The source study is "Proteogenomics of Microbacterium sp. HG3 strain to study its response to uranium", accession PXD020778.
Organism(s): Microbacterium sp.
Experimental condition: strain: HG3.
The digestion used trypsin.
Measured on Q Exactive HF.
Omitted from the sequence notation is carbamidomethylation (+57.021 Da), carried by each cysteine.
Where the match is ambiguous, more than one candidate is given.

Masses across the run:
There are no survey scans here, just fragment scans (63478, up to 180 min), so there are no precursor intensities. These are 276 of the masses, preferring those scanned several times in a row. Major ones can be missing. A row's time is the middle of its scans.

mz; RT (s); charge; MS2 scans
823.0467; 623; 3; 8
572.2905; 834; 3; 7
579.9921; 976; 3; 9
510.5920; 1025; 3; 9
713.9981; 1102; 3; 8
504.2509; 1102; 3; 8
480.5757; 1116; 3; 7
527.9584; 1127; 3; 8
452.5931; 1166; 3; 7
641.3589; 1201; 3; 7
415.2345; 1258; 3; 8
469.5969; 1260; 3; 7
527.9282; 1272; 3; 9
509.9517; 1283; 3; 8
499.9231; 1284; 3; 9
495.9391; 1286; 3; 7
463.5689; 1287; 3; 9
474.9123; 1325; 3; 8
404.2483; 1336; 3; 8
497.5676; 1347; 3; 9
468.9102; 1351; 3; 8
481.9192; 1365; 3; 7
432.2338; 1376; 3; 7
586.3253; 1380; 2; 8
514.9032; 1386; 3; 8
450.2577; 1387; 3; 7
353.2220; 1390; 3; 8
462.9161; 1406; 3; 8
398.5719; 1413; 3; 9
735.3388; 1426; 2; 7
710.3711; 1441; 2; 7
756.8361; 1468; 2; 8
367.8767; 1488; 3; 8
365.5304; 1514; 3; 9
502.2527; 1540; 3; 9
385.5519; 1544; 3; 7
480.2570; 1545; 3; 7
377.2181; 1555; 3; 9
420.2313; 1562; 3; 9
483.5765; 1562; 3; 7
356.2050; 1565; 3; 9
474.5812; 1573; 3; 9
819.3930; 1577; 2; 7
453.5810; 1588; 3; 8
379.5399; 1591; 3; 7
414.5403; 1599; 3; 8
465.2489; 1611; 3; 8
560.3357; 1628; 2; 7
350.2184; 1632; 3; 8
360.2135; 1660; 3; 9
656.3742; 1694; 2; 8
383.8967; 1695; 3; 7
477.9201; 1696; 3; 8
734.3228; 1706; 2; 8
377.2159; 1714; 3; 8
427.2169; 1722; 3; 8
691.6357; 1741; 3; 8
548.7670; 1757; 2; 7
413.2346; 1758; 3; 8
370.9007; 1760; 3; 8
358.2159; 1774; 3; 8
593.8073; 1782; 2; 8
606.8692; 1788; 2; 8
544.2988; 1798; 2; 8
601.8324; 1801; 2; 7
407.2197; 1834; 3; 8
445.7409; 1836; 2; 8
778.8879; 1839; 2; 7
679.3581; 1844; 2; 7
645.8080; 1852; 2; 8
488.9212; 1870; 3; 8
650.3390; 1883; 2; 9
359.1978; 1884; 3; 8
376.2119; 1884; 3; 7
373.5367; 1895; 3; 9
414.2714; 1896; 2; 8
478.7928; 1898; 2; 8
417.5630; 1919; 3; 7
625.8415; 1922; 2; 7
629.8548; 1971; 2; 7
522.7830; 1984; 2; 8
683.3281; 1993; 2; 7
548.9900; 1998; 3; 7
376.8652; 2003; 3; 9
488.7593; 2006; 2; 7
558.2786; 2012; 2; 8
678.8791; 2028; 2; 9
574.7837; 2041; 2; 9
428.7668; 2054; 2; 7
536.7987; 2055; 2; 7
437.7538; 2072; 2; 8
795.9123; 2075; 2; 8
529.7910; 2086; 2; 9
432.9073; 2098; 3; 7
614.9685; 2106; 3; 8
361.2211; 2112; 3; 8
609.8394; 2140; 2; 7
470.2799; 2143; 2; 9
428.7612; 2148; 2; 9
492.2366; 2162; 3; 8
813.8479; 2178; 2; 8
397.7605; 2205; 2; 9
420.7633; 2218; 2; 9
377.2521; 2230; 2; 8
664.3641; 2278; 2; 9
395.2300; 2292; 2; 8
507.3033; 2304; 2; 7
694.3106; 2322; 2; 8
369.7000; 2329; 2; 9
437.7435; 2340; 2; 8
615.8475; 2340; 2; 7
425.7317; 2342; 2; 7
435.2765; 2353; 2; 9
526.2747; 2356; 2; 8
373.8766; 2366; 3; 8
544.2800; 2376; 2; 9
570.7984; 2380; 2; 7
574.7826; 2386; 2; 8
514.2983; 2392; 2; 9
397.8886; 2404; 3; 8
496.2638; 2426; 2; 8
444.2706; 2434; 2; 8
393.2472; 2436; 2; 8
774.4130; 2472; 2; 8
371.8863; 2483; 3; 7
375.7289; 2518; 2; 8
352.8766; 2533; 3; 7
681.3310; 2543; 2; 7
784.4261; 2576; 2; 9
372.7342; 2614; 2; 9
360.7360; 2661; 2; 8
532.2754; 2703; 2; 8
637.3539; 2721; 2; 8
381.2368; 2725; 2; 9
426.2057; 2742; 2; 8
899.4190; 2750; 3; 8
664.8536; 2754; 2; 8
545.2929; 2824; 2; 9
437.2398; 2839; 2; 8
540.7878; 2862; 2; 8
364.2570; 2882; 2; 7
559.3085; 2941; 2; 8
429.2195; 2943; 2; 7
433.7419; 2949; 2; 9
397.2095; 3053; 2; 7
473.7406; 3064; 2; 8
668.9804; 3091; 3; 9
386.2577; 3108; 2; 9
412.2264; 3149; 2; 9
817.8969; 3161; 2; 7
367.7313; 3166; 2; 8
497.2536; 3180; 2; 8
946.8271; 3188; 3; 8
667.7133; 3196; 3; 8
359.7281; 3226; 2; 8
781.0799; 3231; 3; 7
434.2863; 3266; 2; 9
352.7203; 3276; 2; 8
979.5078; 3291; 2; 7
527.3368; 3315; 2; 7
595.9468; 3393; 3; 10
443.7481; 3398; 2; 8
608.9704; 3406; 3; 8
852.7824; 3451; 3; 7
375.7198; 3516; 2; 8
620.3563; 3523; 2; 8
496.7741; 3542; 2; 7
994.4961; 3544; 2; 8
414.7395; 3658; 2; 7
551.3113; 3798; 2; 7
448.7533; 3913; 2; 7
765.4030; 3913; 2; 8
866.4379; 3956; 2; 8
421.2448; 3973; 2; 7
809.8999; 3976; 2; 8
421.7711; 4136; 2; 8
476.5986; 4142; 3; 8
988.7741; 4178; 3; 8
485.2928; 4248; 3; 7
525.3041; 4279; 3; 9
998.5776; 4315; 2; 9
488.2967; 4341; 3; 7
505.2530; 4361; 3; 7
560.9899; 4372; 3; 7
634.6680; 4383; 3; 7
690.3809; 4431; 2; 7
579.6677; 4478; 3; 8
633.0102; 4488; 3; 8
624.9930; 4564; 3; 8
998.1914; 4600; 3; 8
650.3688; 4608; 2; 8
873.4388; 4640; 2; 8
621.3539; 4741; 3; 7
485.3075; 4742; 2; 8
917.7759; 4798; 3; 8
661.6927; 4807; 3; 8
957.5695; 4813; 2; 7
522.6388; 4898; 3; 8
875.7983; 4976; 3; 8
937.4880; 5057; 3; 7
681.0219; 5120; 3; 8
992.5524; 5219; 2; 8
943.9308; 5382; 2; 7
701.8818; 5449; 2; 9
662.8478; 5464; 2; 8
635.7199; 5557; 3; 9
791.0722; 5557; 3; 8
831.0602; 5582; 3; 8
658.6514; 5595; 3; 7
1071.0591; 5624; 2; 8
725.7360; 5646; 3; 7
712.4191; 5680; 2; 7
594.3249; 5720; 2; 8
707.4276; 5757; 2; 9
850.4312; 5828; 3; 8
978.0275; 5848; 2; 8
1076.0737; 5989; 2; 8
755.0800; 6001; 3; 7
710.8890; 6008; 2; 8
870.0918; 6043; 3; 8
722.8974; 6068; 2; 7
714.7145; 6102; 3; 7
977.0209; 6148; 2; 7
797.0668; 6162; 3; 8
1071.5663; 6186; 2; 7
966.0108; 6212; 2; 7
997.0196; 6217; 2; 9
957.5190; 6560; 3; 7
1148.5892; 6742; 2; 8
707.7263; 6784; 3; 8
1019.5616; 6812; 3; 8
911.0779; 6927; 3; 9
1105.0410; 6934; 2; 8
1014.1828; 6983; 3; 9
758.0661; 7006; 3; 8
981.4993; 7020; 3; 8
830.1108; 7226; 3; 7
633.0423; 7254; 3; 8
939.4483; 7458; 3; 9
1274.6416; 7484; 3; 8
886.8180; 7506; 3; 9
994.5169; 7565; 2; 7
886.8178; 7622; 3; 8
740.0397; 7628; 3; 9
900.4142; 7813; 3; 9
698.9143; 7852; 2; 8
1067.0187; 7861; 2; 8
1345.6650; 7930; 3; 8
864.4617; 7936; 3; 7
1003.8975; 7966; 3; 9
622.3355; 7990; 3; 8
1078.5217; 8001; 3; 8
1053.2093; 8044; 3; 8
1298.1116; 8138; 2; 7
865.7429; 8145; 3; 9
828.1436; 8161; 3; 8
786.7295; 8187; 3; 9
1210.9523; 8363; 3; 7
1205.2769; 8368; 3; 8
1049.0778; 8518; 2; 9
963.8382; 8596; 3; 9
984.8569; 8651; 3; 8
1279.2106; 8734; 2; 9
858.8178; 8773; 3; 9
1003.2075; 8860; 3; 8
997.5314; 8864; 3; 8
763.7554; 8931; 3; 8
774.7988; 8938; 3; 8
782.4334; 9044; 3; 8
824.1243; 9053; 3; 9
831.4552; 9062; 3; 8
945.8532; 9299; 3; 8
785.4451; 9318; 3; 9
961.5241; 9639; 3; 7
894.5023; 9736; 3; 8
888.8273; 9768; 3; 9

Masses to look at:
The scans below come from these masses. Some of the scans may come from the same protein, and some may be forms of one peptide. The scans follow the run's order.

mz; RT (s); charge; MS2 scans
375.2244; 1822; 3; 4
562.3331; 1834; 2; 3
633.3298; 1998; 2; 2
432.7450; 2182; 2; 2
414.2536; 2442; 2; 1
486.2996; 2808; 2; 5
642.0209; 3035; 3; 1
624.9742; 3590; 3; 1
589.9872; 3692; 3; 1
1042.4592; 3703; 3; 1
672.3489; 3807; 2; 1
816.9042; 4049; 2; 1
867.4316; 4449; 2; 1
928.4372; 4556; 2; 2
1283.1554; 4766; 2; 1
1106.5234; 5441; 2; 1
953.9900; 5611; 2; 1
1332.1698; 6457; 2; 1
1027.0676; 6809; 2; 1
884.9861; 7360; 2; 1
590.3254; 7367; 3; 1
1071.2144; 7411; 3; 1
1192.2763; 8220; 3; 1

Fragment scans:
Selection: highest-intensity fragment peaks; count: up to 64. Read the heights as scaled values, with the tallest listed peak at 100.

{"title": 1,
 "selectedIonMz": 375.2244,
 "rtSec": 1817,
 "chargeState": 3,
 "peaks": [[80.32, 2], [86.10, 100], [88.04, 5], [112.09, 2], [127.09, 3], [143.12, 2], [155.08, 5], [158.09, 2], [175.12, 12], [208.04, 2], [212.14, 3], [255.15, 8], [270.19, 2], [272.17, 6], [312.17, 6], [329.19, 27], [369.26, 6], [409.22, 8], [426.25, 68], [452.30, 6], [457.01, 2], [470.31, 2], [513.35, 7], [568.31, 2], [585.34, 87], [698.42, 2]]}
Interpretation: RLVTDLPGPR
How sure: 0.99
Peak annotations:
| m/z | ion |
|---|---|
| 86.10 | immonium L/I |
| 88.04 | immonium D |
| 112.09 | immonium R-NH3 |
| 127.09 | b2-NH3²⁺ |
| 155.08 | internal-PG |
| 158.09 | y1-NH3 |
| 175.12 | y1 |
| 255.15 | y2-NH3 |
| 270.19 | b2 |
| 272.17 | y2 |
| 312.17 | y3-NH3 |
| 329.19 | y3 |
| 369.26 | b3 |
| 409.22 | y4-NH3 |
| 426.25 | y4 |
| 452.30 | b4-H2O |
| 470.31 | b4 |
| 568.31 | b5-NH3 |
| 585.34 | b5 |
| 698.42 | b6 |

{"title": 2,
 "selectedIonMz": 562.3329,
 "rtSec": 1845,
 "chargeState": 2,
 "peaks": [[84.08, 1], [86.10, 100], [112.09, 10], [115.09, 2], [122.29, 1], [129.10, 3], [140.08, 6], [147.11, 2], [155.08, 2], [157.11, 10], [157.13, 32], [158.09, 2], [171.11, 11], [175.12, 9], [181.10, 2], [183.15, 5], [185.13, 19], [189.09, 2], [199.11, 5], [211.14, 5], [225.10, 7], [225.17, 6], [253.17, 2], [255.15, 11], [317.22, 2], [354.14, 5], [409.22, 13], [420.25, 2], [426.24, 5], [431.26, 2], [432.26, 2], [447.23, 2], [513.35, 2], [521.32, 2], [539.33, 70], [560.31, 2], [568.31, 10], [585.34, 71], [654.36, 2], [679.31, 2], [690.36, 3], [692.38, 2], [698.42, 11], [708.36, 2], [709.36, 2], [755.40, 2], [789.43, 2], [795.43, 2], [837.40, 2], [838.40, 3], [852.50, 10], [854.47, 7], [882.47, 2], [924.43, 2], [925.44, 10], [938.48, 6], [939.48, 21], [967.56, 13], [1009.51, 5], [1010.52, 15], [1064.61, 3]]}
Same neutral mass as scan 1, in a different charge state and at about the same time. The peaks in common include that scan's b5, b6, y1 and y4.
Interpretation: RLVTDLPGPR
How sure: 0.99
Peak annotations:
| m/z | ion |
|---|---|
| 86.10 | immonium L/I |
| 112.09 | immonium R-NH3 |
| 155.08 | internal-PG |
| 157.11 | y1-H2O |
| 158.09 | y1-NH3 |
| 175.12 | y1 |
| 183.15 | internal-LP-CO |
| 211.14 | internal-LP |
| 253.17 | b2-NH3 |
| 255.15 | y2-NH3 |
| 409.22 | y4-NH3 |
| 426.24 | y4 |
| 539.33 | y5 |
| 568.31 | b5-NH3 |
| 585.34 | b5 |
| 654.36 | y6 |
| 698.42 | b6 |
| 755.40 | y7 |
| 852.50 | b8 |
| 854.47 | y8 |
| 967.56 | y9 |

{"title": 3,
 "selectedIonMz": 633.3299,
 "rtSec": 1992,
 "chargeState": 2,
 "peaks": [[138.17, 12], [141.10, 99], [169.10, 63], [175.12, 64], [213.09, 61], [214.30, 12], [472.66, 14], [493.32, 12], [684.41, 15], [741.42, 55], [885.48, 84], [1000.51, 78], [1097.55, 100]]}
Interpretation: PAPDGSGPVELAR
How sure: 0.99
Protein: Proline--tRNA ligase (NMQ05_10590, A0ACD4B1R3, Microbacterium maritypicum)
Peak annotations:
| m/z | ion |
|---|---|
| 141.10 | a2 |
| 169.10 | b2 |
| 175.12 | y1 |
| 213.09 | internal-PD |
| 684.41 | y6 |
| 741.42 | y7 |
| 885.48 | y9 |
| 1000.51 | y10 |
| 1097.55 | y11 |

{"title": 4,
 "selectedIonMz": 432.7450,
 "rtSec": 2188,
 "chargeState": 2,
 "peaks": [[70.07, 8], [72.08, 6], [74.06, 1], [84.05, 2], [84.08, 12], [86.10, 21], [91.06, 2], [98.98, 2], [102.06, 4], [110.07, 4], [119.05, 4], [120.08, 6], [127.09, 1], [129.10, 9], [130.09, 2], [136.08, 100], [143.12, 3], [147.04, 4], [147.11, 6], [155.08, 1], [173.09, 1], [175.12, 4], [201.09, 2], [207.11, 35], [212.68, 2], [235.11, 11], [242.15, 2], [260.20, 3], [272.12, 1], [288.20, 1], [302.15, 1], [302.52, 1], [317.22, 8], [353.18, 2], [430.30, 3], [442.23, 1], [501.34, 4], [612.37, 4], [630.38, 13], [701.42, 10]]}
Interpretation: YAEALGLK
How sure: 0.99
Protein: Proline--tRNA ligase (NMQ05_10590, A0ACD4B1R3, Microbacterium maritypicum)
Peak annotations:
| m/z | ion |
|---|---|
| 84.05 | immonium E-H2O |
| 84.08 | immonium K-NH3 |
| 86.10 | immonium L/I |
| 102.06 | immonium E |
| 129.10 | y1-H2O |
| 130.09 | y1-NH3 |
| 136.08 | immonium Y |
| 147.11 | y1 |
| 173.09 | internal-AE-CO |
| 201.09 | internal-AE |
| 207.11 | a2 |
| 235.11 | b2 |
| 242.15 | internal-ALG |
| 260.20 | y2 |
| 272.12 | internal-AEA |
| 430.30 | y4 |
| 501.34 | y5 |
| 612.37 | y6-H2O |
| 630.38 | y6 |
| 701.42 | y7 |

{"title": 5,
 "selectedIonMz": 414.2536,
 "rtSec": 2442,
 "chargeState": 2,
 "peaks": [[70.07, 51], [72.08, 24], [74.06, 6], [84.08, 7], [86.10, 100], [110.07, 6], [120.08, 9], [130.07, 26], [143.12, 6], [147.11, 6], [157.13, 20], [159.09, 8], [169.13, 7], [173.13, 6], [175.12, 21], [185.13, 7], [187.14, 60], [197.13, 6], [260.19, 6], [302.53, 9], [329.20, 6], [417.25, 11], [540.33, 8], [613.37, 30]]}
Interpretation: TIPVLER
How sure: 0.40
Alternatives: TLPVLER, 0.40
Protein: Polyprenol-phosphate-mannose--protein mannosyltransferase (F6W70_04530, A0AAD3X3Q5, Microbacterium maritypicum), if the peptide is right
Peak annotations (top candidate):
| m/z | ion |
|---|---|
| 70.07 | immonium P |
| 72.08 | immonium V |
| 74.06 | a1 |
| 86.10 | immonium L/I |
| 175.12 | y1 |
| 187.14 | a2 |
| 197.13 | b2-H2O |
| 417.25 | y3 |
| 613.37 | y5 |

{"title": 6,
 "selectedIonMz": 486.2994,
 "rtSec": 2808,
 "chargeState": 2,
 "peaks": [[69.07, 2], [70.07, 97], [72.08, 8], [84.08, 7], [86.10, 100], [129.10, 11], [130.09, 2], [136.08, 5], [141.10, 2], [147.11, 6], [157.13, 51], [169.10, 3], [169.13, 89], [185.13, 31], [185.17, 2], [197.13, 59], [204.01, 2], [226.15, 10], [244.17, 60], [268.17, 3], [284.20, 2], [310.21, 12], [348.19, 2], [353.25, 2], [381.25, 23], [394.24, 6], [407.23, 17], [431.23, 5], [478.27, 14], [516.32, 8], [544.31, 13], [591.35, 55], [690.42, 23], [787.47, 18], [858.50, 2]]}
Interpretation: IAPVIAYPK
How sure: 0.99
Peak annotations:
| m/z | ion |
|---|---|
| 70.07 | immonium P |
| 72.08 | immonium V |
| 84.08 | immonium K-NH3 |
| 86.10 | immonium L/I |
| 129.10 | y1-H2O |
| 130.09 | y1-NH3 |
| 136.08 | immonium Y |
| 141.10 | internal-AP-CO |
| 147.11 | y1 |
| 157.13 | a2 |
| 169.10 | internal-AP |
| 169.13 | internal-PV-CO |
| 185.13 | b2 |
| 197.13 | internal-PV |
| 226.15 | y2-H2O |
| 244.17 | y2 |
| 268.17 | internal-APV |
| 284.20 | internal-VIA |
| 310.21 | internal-PVI |
| 348.19 | internal-IAY |
| 353.25 | a4 |
| 381.25 | b4 |
| 394.24 | y7²⁺ |
| 407.23 | y3 |
| 478.27 | y4 |
| 544.31 | internal-PVIAY |
| 591.35 | y5 |
| 690.42 | y6 |
| 787.47 | y7 |

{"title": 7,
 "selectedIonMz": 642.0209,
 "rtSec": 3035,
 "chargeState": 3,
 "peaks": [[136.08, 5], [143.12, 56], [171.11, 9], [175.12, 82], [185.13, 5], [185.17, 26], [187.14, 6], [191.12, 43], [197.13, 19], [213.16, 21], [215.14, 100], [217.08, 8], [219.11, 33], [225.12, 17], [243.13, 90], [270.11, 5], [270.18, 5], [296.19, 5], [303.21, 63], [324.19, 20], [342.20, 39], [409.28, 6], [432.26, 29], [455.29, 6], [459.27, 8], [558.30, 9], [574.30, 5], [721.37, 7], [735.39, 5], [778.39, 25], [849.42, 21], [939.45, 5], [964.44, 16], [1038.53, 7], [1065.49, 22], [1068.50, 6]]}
Interpretation: ELVIVGIPGDREVDEKR
How sure: 0.90
Protein: Proline--tRNA ligase (NMQ05_10590, A0ACD4B1R3, Microbacterium maritypicum)
Peak annotations:
| m/z | ion |
|---|---|
| 143.12 | internal-GI-CO |
| 171.11 | internal-GI |
| 175.12 | y1 |
| 185.17 | internal-LV-CO |
| 213.16 | internal-LV |
| 215.14 | a2 |
| 225.12 | b2-H2O |
| 243.13 | b2 |
| 270.11 | internal-PGD |
| 270.18 | internal-IVG |
| 303.21 | y2 |
| 324.19 | b3-H2O |
| 342.20 | b3 |
| 432.26 | y3 |
| 455.29 | b4 |
| 735.39 | y13²⁺ |

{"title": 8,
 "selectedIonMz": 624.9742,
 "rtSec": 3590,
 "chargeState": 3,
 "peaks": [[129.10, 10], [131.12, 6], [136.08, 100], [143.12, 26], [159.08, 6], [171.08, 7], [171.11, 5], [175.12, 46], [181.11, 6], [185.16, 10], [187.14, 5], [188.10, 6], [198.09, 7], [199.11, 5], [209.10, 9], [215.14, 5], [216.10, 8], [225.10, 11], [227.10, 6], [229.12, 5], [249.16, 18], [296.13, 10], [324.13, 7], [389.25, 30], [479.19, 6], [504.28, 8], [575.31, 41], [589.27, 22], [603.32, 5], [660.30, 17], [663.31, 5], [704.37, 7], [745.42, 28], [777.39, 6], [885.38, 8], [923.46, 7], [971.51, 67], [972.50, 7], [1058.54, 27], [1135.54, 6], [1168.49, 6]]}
Interpretation: QSYLDAHSPEGLADTLR
How sure: 0.99
Peak annotations:
| m/z | ion |
|---|---|
| 136.08 | immonium Y |
| 143.12 | internal-GL-CO |
| 171.11 | internal-GL |
| 175.12 | y1 |
| 181.11 | internal-AH-CO |
| 187.14 | internal-TL-CO |
| 188.10 | a2 |
| 198.09 | b2-H2O |
| 199.11 | internal-PE-CO |
| 209.10 | internal-AH |
| 215.14 | internal-TL |
| 216.10 | b2 |
| 225.10 | internal-HS |
| 227.10 | internal-PE |
| 229.12 | internal-LD |
| 296.13 | internal-AHS |
| 324.13 | internal-DAH |
| 389.25 | y3 |
| 504.28 | y4 |
| 575.31 | y5 |
| 589.27 | b5-H2O |
| 660.30 | b6-H2O |
| 745.42 | y7 |
| 885.38 | b8-NH3 |
| 971.51 | y9 |
| 1058.54 | y10 |
| 1168.49 | b11-NH3 |

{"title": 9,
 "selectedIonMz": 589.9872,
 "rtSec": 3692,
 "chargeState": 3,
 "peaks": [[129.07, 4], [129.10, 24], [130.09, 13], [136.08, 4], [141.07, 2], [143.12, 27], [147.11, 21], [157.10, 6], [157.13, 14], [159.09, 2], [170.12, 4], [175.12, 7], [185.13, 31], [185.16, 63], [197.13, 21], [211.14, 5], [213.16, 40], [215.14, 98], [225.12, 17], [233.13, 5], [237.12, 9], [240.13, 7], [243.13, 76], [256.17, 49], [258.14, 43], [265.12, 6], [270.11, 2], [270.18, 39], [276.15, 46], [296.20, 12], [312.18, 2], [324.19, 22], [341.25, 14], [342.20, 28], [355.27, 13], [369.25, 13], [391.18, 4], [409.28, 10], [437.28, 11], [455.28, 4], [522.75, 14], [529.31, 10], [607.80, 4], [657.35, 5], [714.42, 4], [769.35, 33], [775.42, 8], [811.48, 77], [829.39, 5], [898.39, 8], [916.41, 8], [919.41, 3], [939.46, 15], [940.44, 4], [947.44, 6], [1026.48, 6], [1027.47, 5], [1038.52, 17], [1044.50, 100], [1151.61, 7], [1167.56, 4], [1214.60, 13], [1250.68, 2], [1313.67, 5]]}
Relative to scan 7, the neutral mass is about 156.10 Da lighter. The peaks in common include scan 7's b2, b3 and b4. Moved by the same mass: scan 7's y2 to 147.11 (y1 here), y3 to 276.15 (y2 here).
Interpretation: ELVIVGIPGDREVDEK
How sure: 0.99
Protein: Proline--tRNA ligase (NMQ05_10590, A0ACD4B1R3, Microbacterium maritypicum)
Peak annotations:
| m/z | ion |
|---|---|
| 129.10 | y1-H2O |
| 130.09 | y1-NH3 |
| 147.11 | y1 |
| 157.10 | internal-VG |
| 185.16 | internal-LV-CO |
| 211.14 | internal-IP |
| 213.16 | internal-LV |
| 215.14 | a2 |
| 225.12 | b2-H2O |
| 243.13 | b2 |
| 258.14 | y2-H2O |
| 270.11 | internal-PGD |
| 270.18 | internal-IVG |
| 276.15 | y2 |
| 324.19 | b3-H2O |
| 342.20 | b3 |
| 391.18 | y3 |
| 437.28 | b4-H2O |
| 455.28 | b4 |
| 522.75 | y9²⁺ |
| 607.80 | y11²⁺ |
| 947.44 | y8 |
| 1026.48 | y9-H2O |
| 1027.47 | y9-NH3 |
| 1044.50 | y9 |
| 1214.60 | y11 |
| 1313.67 | y12 |
Likely co-fragmented peptide: LAAIPGVAVNVR/2 at m/z 590.36, with y1 175.12, b2 185.13, b3 256.17, b4 369.25, y7 714.42, y8 811.48

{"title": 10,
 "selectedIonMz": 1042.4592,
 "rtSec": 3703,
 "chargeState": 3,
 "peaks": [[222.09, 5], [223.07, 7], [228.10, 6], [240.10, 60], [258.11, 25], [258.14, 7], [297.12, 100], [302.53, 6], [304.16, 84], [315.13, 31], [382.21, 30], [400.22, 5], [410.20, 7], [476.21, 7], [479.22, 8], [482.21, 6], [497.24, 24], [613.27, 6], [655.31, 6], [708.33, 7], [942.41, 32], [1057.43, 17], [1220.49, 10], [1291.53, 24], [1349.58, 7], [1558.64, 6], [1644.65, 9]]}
Interpretation: unknown
A peptide near this m/z would explain some peaks: EQGLSGTAFSPYELSHEAYDNTNHGDER/3 at m/z 1042.12, with b2 258.11, y2 304.16, b3 315.13, y4 476.21, y5 613.27, y8 942.41, y9 1057.43, y10 1220.49, y11 1291.53, y14 1644.65

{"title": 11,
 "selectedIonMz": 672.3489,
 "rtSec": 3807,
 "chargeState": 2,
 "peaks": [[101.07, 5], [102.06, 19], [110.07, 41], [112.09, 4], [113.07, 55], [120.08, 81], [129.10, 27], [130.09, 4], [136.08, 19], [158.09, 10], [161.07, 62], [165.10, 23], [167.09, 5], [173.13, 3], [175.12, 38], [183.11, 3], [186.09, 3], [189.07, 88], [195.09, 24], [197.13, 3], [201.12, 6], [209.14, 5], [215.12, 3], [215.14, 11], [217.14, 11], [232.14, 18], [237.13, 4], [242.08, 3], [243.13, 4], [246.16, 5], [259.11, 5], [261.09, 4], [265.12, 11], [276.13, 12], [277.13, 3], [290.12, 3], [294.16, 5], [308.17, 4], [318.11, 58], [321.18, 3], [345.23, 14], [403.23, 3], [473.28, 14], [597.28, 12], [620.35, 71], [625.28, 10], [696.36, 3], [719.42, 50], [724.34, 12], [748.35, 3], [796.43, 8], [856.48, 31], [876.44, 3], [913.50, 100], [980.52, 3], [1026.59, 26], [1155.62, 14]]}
Interpretation: GMEIGHVFQLGR
How sure: 0.99
Protein: Proline--tRNA ligase (NMQ05_10590, A0ACD4B1R3, Microbacterium maritypicum)
Peak annotations:
| m/z | ion |
|---|---|
| 101.07 | immonium Q |
| 102.06 | immonium E |
| 110.07 | immonium H |
| 112.09 | immonium R-NH3 |
| 120.08 | immonium F |
| 158.09 | y1-NH3 |
| 161.07 | a2 |
| 167.09 | internal-GH-CO |
| 175.12 | y1 |
| 189.07 | b2 |
| 195.09 | internal-GH |
| 209.14 | internal-HV-CO |
| 215.12 | y2-NH3 |
| 215.14 | internal-EI-CO |
| 232.14 | y2 |
| 237.13 | internal-HV |
| 243.13 | internal-EI |
| 261.09 | internal-ME |
| 276.13 | internal-FQ |
| 290.12 | a3 |
| 294.16 | internal-GHV |
| 308.17 | internal-IGH |
| 318.11 | b3 |
| 345.23 | y3 |
| 473.28 | y4 |
| 597.28 | a6 |
| 620.35 | y5 |
| 625.28 | b6 |
| 719.42 | y6 |
| 724.34 | b7 |
| 856.48 | y7 |
| 913.50 | y8 |
| 1026.59 | y9 |
| 1155.62 | y10 |

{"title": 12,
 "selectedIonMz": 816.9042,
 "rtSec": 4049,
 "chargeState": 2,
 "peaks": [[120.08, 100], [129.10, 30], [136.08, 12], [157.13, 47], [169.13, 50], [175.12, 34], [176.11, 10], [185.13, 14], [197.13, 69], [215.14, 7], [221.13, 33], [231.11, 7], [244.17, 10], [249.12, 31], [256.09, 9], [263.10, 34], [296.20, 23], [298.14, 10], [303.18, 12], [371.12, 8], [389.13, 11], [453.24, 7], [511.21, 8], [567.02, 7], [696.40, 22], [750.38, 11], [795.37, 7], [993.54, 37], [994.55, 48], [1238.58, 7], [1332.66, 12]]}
Interpretation: FTFDEPEAPQLNPK
How sure: 0.90
Peak annotations:
| m/z | ion |
|---|---|
| 120.08 | immonium F |
| 129.10 | y1-H2O |
| 221.13 | a2 |
| 231.11 | b2-H2O |
| 244.17 | y2 |
| 249.12 | b2 |
| 298.14 | internal-PEA |
| 453.24 | internal-PQLN |
| 511.21 | b4 |
| 696.40 | y6 |
| 993.54 | y9 |

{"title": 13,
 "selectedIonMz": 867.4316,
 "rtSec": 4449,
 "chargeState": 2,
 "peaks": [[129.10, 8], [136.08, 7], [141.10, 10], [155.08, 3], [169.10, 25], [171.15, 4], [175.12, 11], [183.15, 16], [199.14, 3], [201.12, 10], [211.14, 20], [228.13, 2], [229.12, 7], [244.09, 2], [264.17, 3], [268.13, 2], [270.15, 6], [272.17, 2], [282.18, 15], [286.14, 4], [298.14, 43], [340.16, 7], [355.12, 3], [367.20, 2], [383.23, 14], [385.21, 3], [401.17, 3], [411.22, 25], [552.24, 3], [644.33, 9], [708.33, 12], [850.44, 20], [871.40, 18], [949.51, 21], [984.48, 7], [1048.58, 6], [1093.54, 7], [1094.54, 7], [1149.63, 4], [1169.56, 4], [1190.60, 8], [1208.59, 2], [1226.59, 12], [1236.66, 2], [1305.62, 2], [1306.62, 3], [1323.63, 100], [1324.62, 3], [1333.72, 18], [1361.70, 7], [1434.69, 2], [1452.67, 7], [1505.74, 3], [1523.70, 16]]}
Interpretation: LPAEPGGQIYGVRFDD
How sure: 0.99
Peak annotations:
| m/z | ion |
|---|---|
| 136.08 | immonium Y |
| 141.10 | internal-PA-CO |
| 155.08 | internal-PG |
| 169.10 | internal-PA |
| 183.15 | a2 |
| 211.14 | b2 |
| 264.17 | b3-H2O |
| 282.18 | b3 |
| 298.14 | internal-PAE |
| 340.16 | internal-PGGQ |
| 383.23 | a4 |
| 411.22 | b4 |
| 552.24 | y4 |
| 708.33 | y6 |
| 871.40 | y7 |
| 984.48 | y8 |
| 1169.56 | y10 |
| 1226.59 | y11 |
| 1305.62 | y12-H2O |
| 1306.62 | y12-H2O+i |
| 1323.63 | y12 |
| 1452.67 | y13 |
| 1523.70 | y14 |

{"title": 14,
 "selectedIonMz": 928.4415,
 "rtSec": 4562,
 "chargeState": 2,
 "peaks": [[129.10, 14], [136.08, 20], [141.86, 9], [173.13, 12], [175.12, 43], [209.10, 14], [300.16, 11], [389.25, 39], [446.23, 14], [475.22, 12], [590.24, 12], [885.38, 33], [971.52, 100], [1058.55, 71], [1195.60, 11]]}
Against scan 8, the neutral mass is about 17.03 Da lighter. Recurring here: scan 8's y1, y3, y9 and y10.
Interpretation: [-17.0265]-QSYLDAHSPEGLADTLR
How sure: 0.90
Peak annotations:
| m/z | ion |
|---|---|
| 136.08 | immonium Y |
| 175.12 | y1 |
| 209.10 | internal-AH |
| 300.16 | internal-LDA |
| 389.25 | y3 |
| 475.22 | b4 |
| 590.24 | b5 |
| 885.38 | b8 |
| 971.52 | y9 |
| 1058.55 | y10 |
| 1195.60 | y11 |

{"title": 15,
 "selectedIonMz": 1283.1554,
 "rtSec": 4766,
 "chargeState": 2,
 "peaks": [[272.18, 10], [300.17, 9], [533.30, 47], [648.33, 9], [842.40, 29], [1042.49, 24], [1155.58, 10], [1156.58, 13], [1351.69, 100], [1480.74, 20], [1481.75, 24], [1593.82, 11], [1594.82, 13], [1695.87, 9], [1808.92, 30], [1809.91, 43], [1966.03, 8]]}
Interpretation: WLETAGVNTLEPVIAEGHDGTISR
How sure: 0.90
Peak annotations:
| m/z | ion |
|---|---|
| 272.18 | a2 |
| 300.17 | b2 |
| 533.30 | y5 |
| 648.33 | y6 |
| 842.40 | y8 |
| 1042.49 | y10 |
| 1155.58 | y11 |
| 1156.58 | y11+i |
| 1351.69 | y13 |
| 1480.74 | y14 |
| 1481.75 | y14+i |
| 1593.82 | y15 |
| 1594.82 | b15 |
| 1808.92 | y17 |
| 1809.91 | y17+i |

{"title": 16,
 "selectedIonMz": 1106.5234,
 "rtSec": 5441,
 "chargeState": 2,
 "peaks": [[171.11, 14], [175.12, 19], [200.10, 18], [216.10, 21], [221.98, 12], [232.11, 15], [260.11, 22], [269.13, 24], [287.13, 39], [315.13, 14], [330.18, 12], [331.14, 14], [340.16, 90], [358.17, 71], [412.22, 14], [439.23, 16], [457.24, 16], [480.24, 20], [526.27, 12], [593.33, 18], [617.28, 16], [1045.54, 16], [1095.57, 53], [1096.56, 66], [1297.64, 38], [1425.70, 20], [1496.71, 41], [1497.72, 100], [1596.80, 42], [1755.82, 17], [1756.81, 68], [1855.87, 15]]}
Interpretation: SAGAAVCVAESNPELYLDFAK
How sure: 0.90
Peak annotations:
| m/z | ion |
|---|---|
| 171.11 | internal-AV |
| 200.10 | internal-AGA |
| 216.10 | b3 |
| 232.11 | internal-VC-CO |
| 260.11 | internal-VC |
| 269.13 | b4-H2O |
| 287.13 | b4 |
| 330.18 | a5 |
| 331.14 | internal-AVC |
| 340.16 | b5-H2O |
| 358.17 | b5 |
| 439.23 | b6-H2O |
| 457.24 | b6 |
| 480.24 | y4 |
| 593.33 | y5 |
| 617.28 | b7 |
| 1095.57 | y9 |
| 1425.70 | y12 |
| 1496.71 | y13 |
| 1755.82 | y15 |

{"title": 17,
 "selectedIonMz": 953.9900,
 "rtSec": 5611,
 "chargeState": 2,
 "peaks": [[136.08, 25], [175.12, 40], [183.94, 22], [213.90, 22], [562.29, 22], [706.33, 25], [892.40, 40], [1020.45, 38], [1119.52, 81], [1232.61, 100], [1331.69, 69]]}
Interpretation: LGLEYVIVQADAGAMGGSR
How sure: 0.90
Protein: Proline--tRNA ligase (NMQ05_10590, A0ACD4B1R3, Microbacterium maritypicum)
Peak annotations:
| m/z | ion |
|---|---|
| 136.08 | immonium Y |
| 175.12 | y1 |
| 706.33 | y8 |
| 892.40 | y10 |
| 1020.45 | y11 |
| 1119.52 | y12 |
| 1232.61 | y13 |
| 1331.69 | y14 |

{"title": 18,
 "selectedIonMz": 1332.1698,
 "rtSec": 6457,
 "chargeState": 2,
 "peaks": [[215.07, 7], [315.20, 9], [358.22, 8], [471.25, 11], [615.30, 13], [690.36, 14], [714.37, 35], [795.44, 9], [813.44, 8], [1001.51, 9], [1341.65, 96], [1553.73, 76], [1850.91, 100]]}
Interpretation: VSGVLEEVPTVPDPENPVDLWESR
How sure: 0.90
Peak annotations:
| m/z | ion |
|---|---|
| 471.25 | internal-VLEE |
| 690.36 | y5 |
| 714.37 | b7 |
| 813.44 | b8 |
| 1001.51 | y8 |
| 1341.65 | y11 |
| 1553.73 | y13 |
| 1850.91 | y16 |

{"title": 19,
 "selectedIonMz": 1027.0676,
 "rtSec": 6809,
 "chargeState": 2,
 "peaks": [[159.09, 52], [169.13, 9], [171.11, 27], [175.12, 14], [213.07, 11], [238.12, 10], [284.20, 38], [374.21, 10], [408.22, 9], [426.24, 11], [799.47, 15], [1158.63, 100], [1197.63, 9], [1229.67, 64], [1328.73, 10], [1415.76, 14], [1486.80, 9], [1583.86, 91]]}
Interpretation: GLIWPASVAPFDVQVVAAGR
How sure: 0.99
Protein: Proline--tRNA ligase (NMQ05_10590, A0ACD4B1R3, Microbacterium maritypicum)
Peak annotations:
| m/z | ion |
|---|---|
| 159.09 | immonium W |
| 171.11 | b2 |
| 175.12 | y1 |
| 284.20 | b3 |
| 374.21 | y4 |
| 426.24 | internal-PASVA |
| 799.47 | y8 |
| 1158.63 | y11 |
| 1229.67 | y12 |
| 1328.73 | y13 |
| 1415.76 | y14 |
| 1486.80 | y15 |
| 1583.86 | y16 |

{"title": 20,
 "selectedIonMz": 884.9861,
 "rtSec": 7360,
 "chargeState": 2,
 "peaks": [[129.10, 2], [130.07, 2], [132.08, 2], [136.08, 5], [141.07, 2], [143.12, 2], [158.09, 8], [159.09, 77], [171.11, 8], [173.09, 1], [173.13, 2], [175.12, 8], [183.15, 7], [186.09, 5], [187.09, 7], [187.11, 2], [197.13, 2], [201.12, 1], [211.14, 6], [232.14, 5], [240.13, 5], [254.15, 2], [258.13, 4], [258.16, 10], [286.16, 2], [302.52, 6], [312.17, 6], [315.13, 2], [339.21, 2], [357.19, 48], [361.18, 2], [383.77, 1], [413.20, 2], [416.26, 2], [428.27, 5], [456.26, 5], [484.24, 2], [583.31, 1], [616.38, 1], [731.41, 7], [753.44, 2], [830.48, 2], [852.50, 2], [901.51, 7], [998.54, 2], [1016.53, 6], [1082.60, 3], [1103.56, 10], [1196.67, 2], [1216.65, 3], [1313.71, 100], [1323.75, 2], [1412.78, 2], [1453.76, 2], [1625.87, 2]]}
Interpretation: VAWVPLSDAVSAVLEGR
How sure: 0.99
Peak annotations:
| m/z | ion |
|---|---|
| 143.12 | a2 |
| 158.09 | y1-NH3 |
| 159.09 | immonium W |
| 171.11 | b2 |
| 173.13 | internal-LS-CO |
| 175.12 | y1 |
| 183.15 | internal-PL-CO |
| 187.11 | internal-VS |
| 197.13 | internal-VP |
| 201.12 | internal-LS |
| 211.14 | internal-PL |
| 232.14 | y2 |
| 258.13 | internal-AW |
| 258.16 | internal-WV-CO |
| 286.16 | internal-WV |
| 357.19 | b3 |
| 361.18 | y3 |
| 428.27 | a4 |
| 456.26 | b4 |
| 484.24 | internal-PLSDA |
| 583.31 | internal-PLSDAV |
| 731.41 | y7 |
| 753.44 | b7 |
| 830.48 | y8 |
| 901.51 | y9 |
| 998.54 | y10-H2O |
| 1016.53 | y10 |
| 1103.56 | y11 |
| 1216.65 | y12 |
| 1313.71 | y13 |
| 1412.78 | y14 |
Likely co-fragmented peptide: NAQDGISVIQTAEGALTEVHSILQR/3 at m/z 884.13, with b2 186.09, y3 416.26, y5 616.38, y7 852.50, y9 1082.60

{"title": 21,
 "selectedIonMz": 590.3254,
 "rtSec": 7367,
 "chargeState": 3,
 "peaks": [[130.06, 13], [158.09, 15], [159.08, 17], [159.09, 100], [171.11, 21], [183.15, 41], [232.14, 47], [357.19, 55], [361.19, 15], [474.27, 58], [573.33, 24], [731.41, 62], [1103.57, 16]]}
The same neutral mass as scan 20, in a different charge state and at about the same time. The peaks in common include scan 20's b2, b3, y2, y3, y7 and y11.
Interpretation: VAWVPLSDAVSAVLEGR
How sure: 0.99
Peak annotations:
| m/z | ion |
|---|---|
| 158.09 | y1-NH3 |
| 159.08 | internal-SA |
| 159.09 | immonium W |
| 171.11 | b2 |
| 232.14 | y2 |
| 357.19 | b3 |
| 361.19 | y3 |
| 474.27 | y4 |
| 573.33 | y5 |
| 731.41 | y7 |
| 1103.57 | y11 |

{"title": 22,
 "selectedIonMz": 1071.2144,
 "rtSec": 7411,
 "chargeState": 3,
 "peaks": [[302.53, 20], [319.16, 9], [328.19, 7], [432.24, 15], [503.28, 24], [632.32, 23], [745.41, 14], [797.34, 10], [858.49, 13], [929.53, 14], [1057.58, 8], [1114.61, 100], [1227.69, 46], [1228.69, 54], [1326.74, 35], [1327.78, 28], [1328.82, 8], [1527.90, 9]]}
Interpretation: ASGDTHIDAHHTVEDVSIVLGQAILEALGDK
How sure: 0.90
Protein: Imidazoleglycerol-phosphate dehydratase HisB (hisB, A0ACD4B9Y8, Microbacterium maritypicum)
Peak annotations:
| m/z | ion |
|---|---|
| 319.16 | y3 |
| 432.24 | y4 |
| 503.28 | y5 |
| 632.32 | y6 |
| 745.41 | y7 |
| 797.34 | b8 |
| 858.49 | y8 |
| 929.53 | y9 |
| 1057.58 | y10 |
| 1114.61 | y11 |
| 1227.69 | y12 |
| 1228.69 | y12+i |

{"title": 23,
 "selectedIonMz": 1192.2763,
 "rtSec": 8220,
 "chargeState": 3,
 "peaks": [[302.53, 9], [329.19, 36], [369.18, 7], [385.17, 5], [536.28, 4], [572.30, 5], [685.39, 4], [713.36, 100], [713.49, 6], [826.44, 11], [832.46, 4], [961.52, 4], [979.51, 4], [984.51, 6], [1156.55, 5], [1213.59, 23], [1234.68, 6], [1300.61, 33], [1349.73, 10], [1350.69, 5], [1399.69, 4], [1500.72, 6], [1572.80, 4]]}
Interpretation: not identified
A peptide near this m/z would explain some peaks: LGSGASVLFFGVVDPAAESVVATVSGGDSALPGTEPGR/3 at m/z 1191.95, with y3 329.19, b7 572.30, b8 685.39, y7 713.36, y8 826.44, y10 984.51, b13 1234.68, y14 1300.61

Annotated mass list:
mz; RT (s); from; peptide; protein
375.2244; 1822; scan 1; RLVTDLPGPR; -
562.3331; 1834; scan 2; RLVTDLPGPR; -
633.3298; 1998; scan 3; PAPDGSGPVELAR; Proline--tRNA ligase (A0ACD4B1R3)
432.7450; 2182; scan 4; YAEALGLK; Proline--tRNA ligase (A0ACD4B1R3)
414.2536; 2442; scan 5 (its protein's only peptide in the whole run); TIPVLER (only a guess); Polyprenol-phosphate-mannose--protein mannosyltransferase (A0AAD3X3Q5), if the peptide is right (rests on one peptide)
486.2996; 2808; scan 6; IAPVIAYPK; -
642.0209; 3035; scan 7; ELVIVGIPGDREVDEKR; Proline--tRNA ligase (A0ACD4B1R3)
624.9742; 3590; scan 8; QSYLDAHSPEGLADTLR; -
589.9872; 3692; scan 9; ELVIVGIPGDREVDEK; Proline--tRNA ligase (A0ACD4B1R3)
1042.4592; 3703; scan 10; unknown; -
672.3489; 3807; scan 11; GMEIGHVFQLGR; Proline--tRNA ligase (A0ACD4B1R3)
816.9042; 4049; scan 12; FTFDEPEAPQLNPK; -
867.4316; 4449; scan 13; LPAEPGGQIYGVRFDD; -
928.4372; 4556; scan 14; [-17.0265]-QSYLDAHSPEGLADTLR; -
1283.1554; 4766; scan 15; WLETAGVNTLEPVIAEGHDGTISR; -
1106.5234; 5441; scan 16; SAGAAVCVAESNPELYLDFAK; -
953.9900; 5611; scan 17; LGLEYVIVQADAGAMGGSR; Proline--tRNA ligase (A0ACD4B1R3)
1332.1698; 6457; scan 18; VSGVLEEVPTVPDPENPVDLWESR; -
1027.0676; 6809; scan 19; GLIWPASVAPFDVQVVAAGR; Proline--tRNA ligase (A0ACD4B1R3)
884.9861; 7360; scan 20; VAWVPLSDAVSAVLEGR; -
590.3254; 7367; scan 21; VAWVPLSDAVSAVLEGR; -
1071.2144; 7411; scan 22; ASGDTHIDAHHTVEDVSIVLGQAILEALGDK; hisB
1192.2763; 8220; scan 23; unknown; -

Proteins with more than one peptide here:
- Scans 3, 4, 7, 9, 11, 17 and 19: 7 peptides of Proline--tRNA ligase (NMQ05_10590, A0ACD4B1R3, Microbacterium maritypicum). These scans cover residues 190-208, 300-316, 413-437, 439-446 and 482-501 of its 585 residues.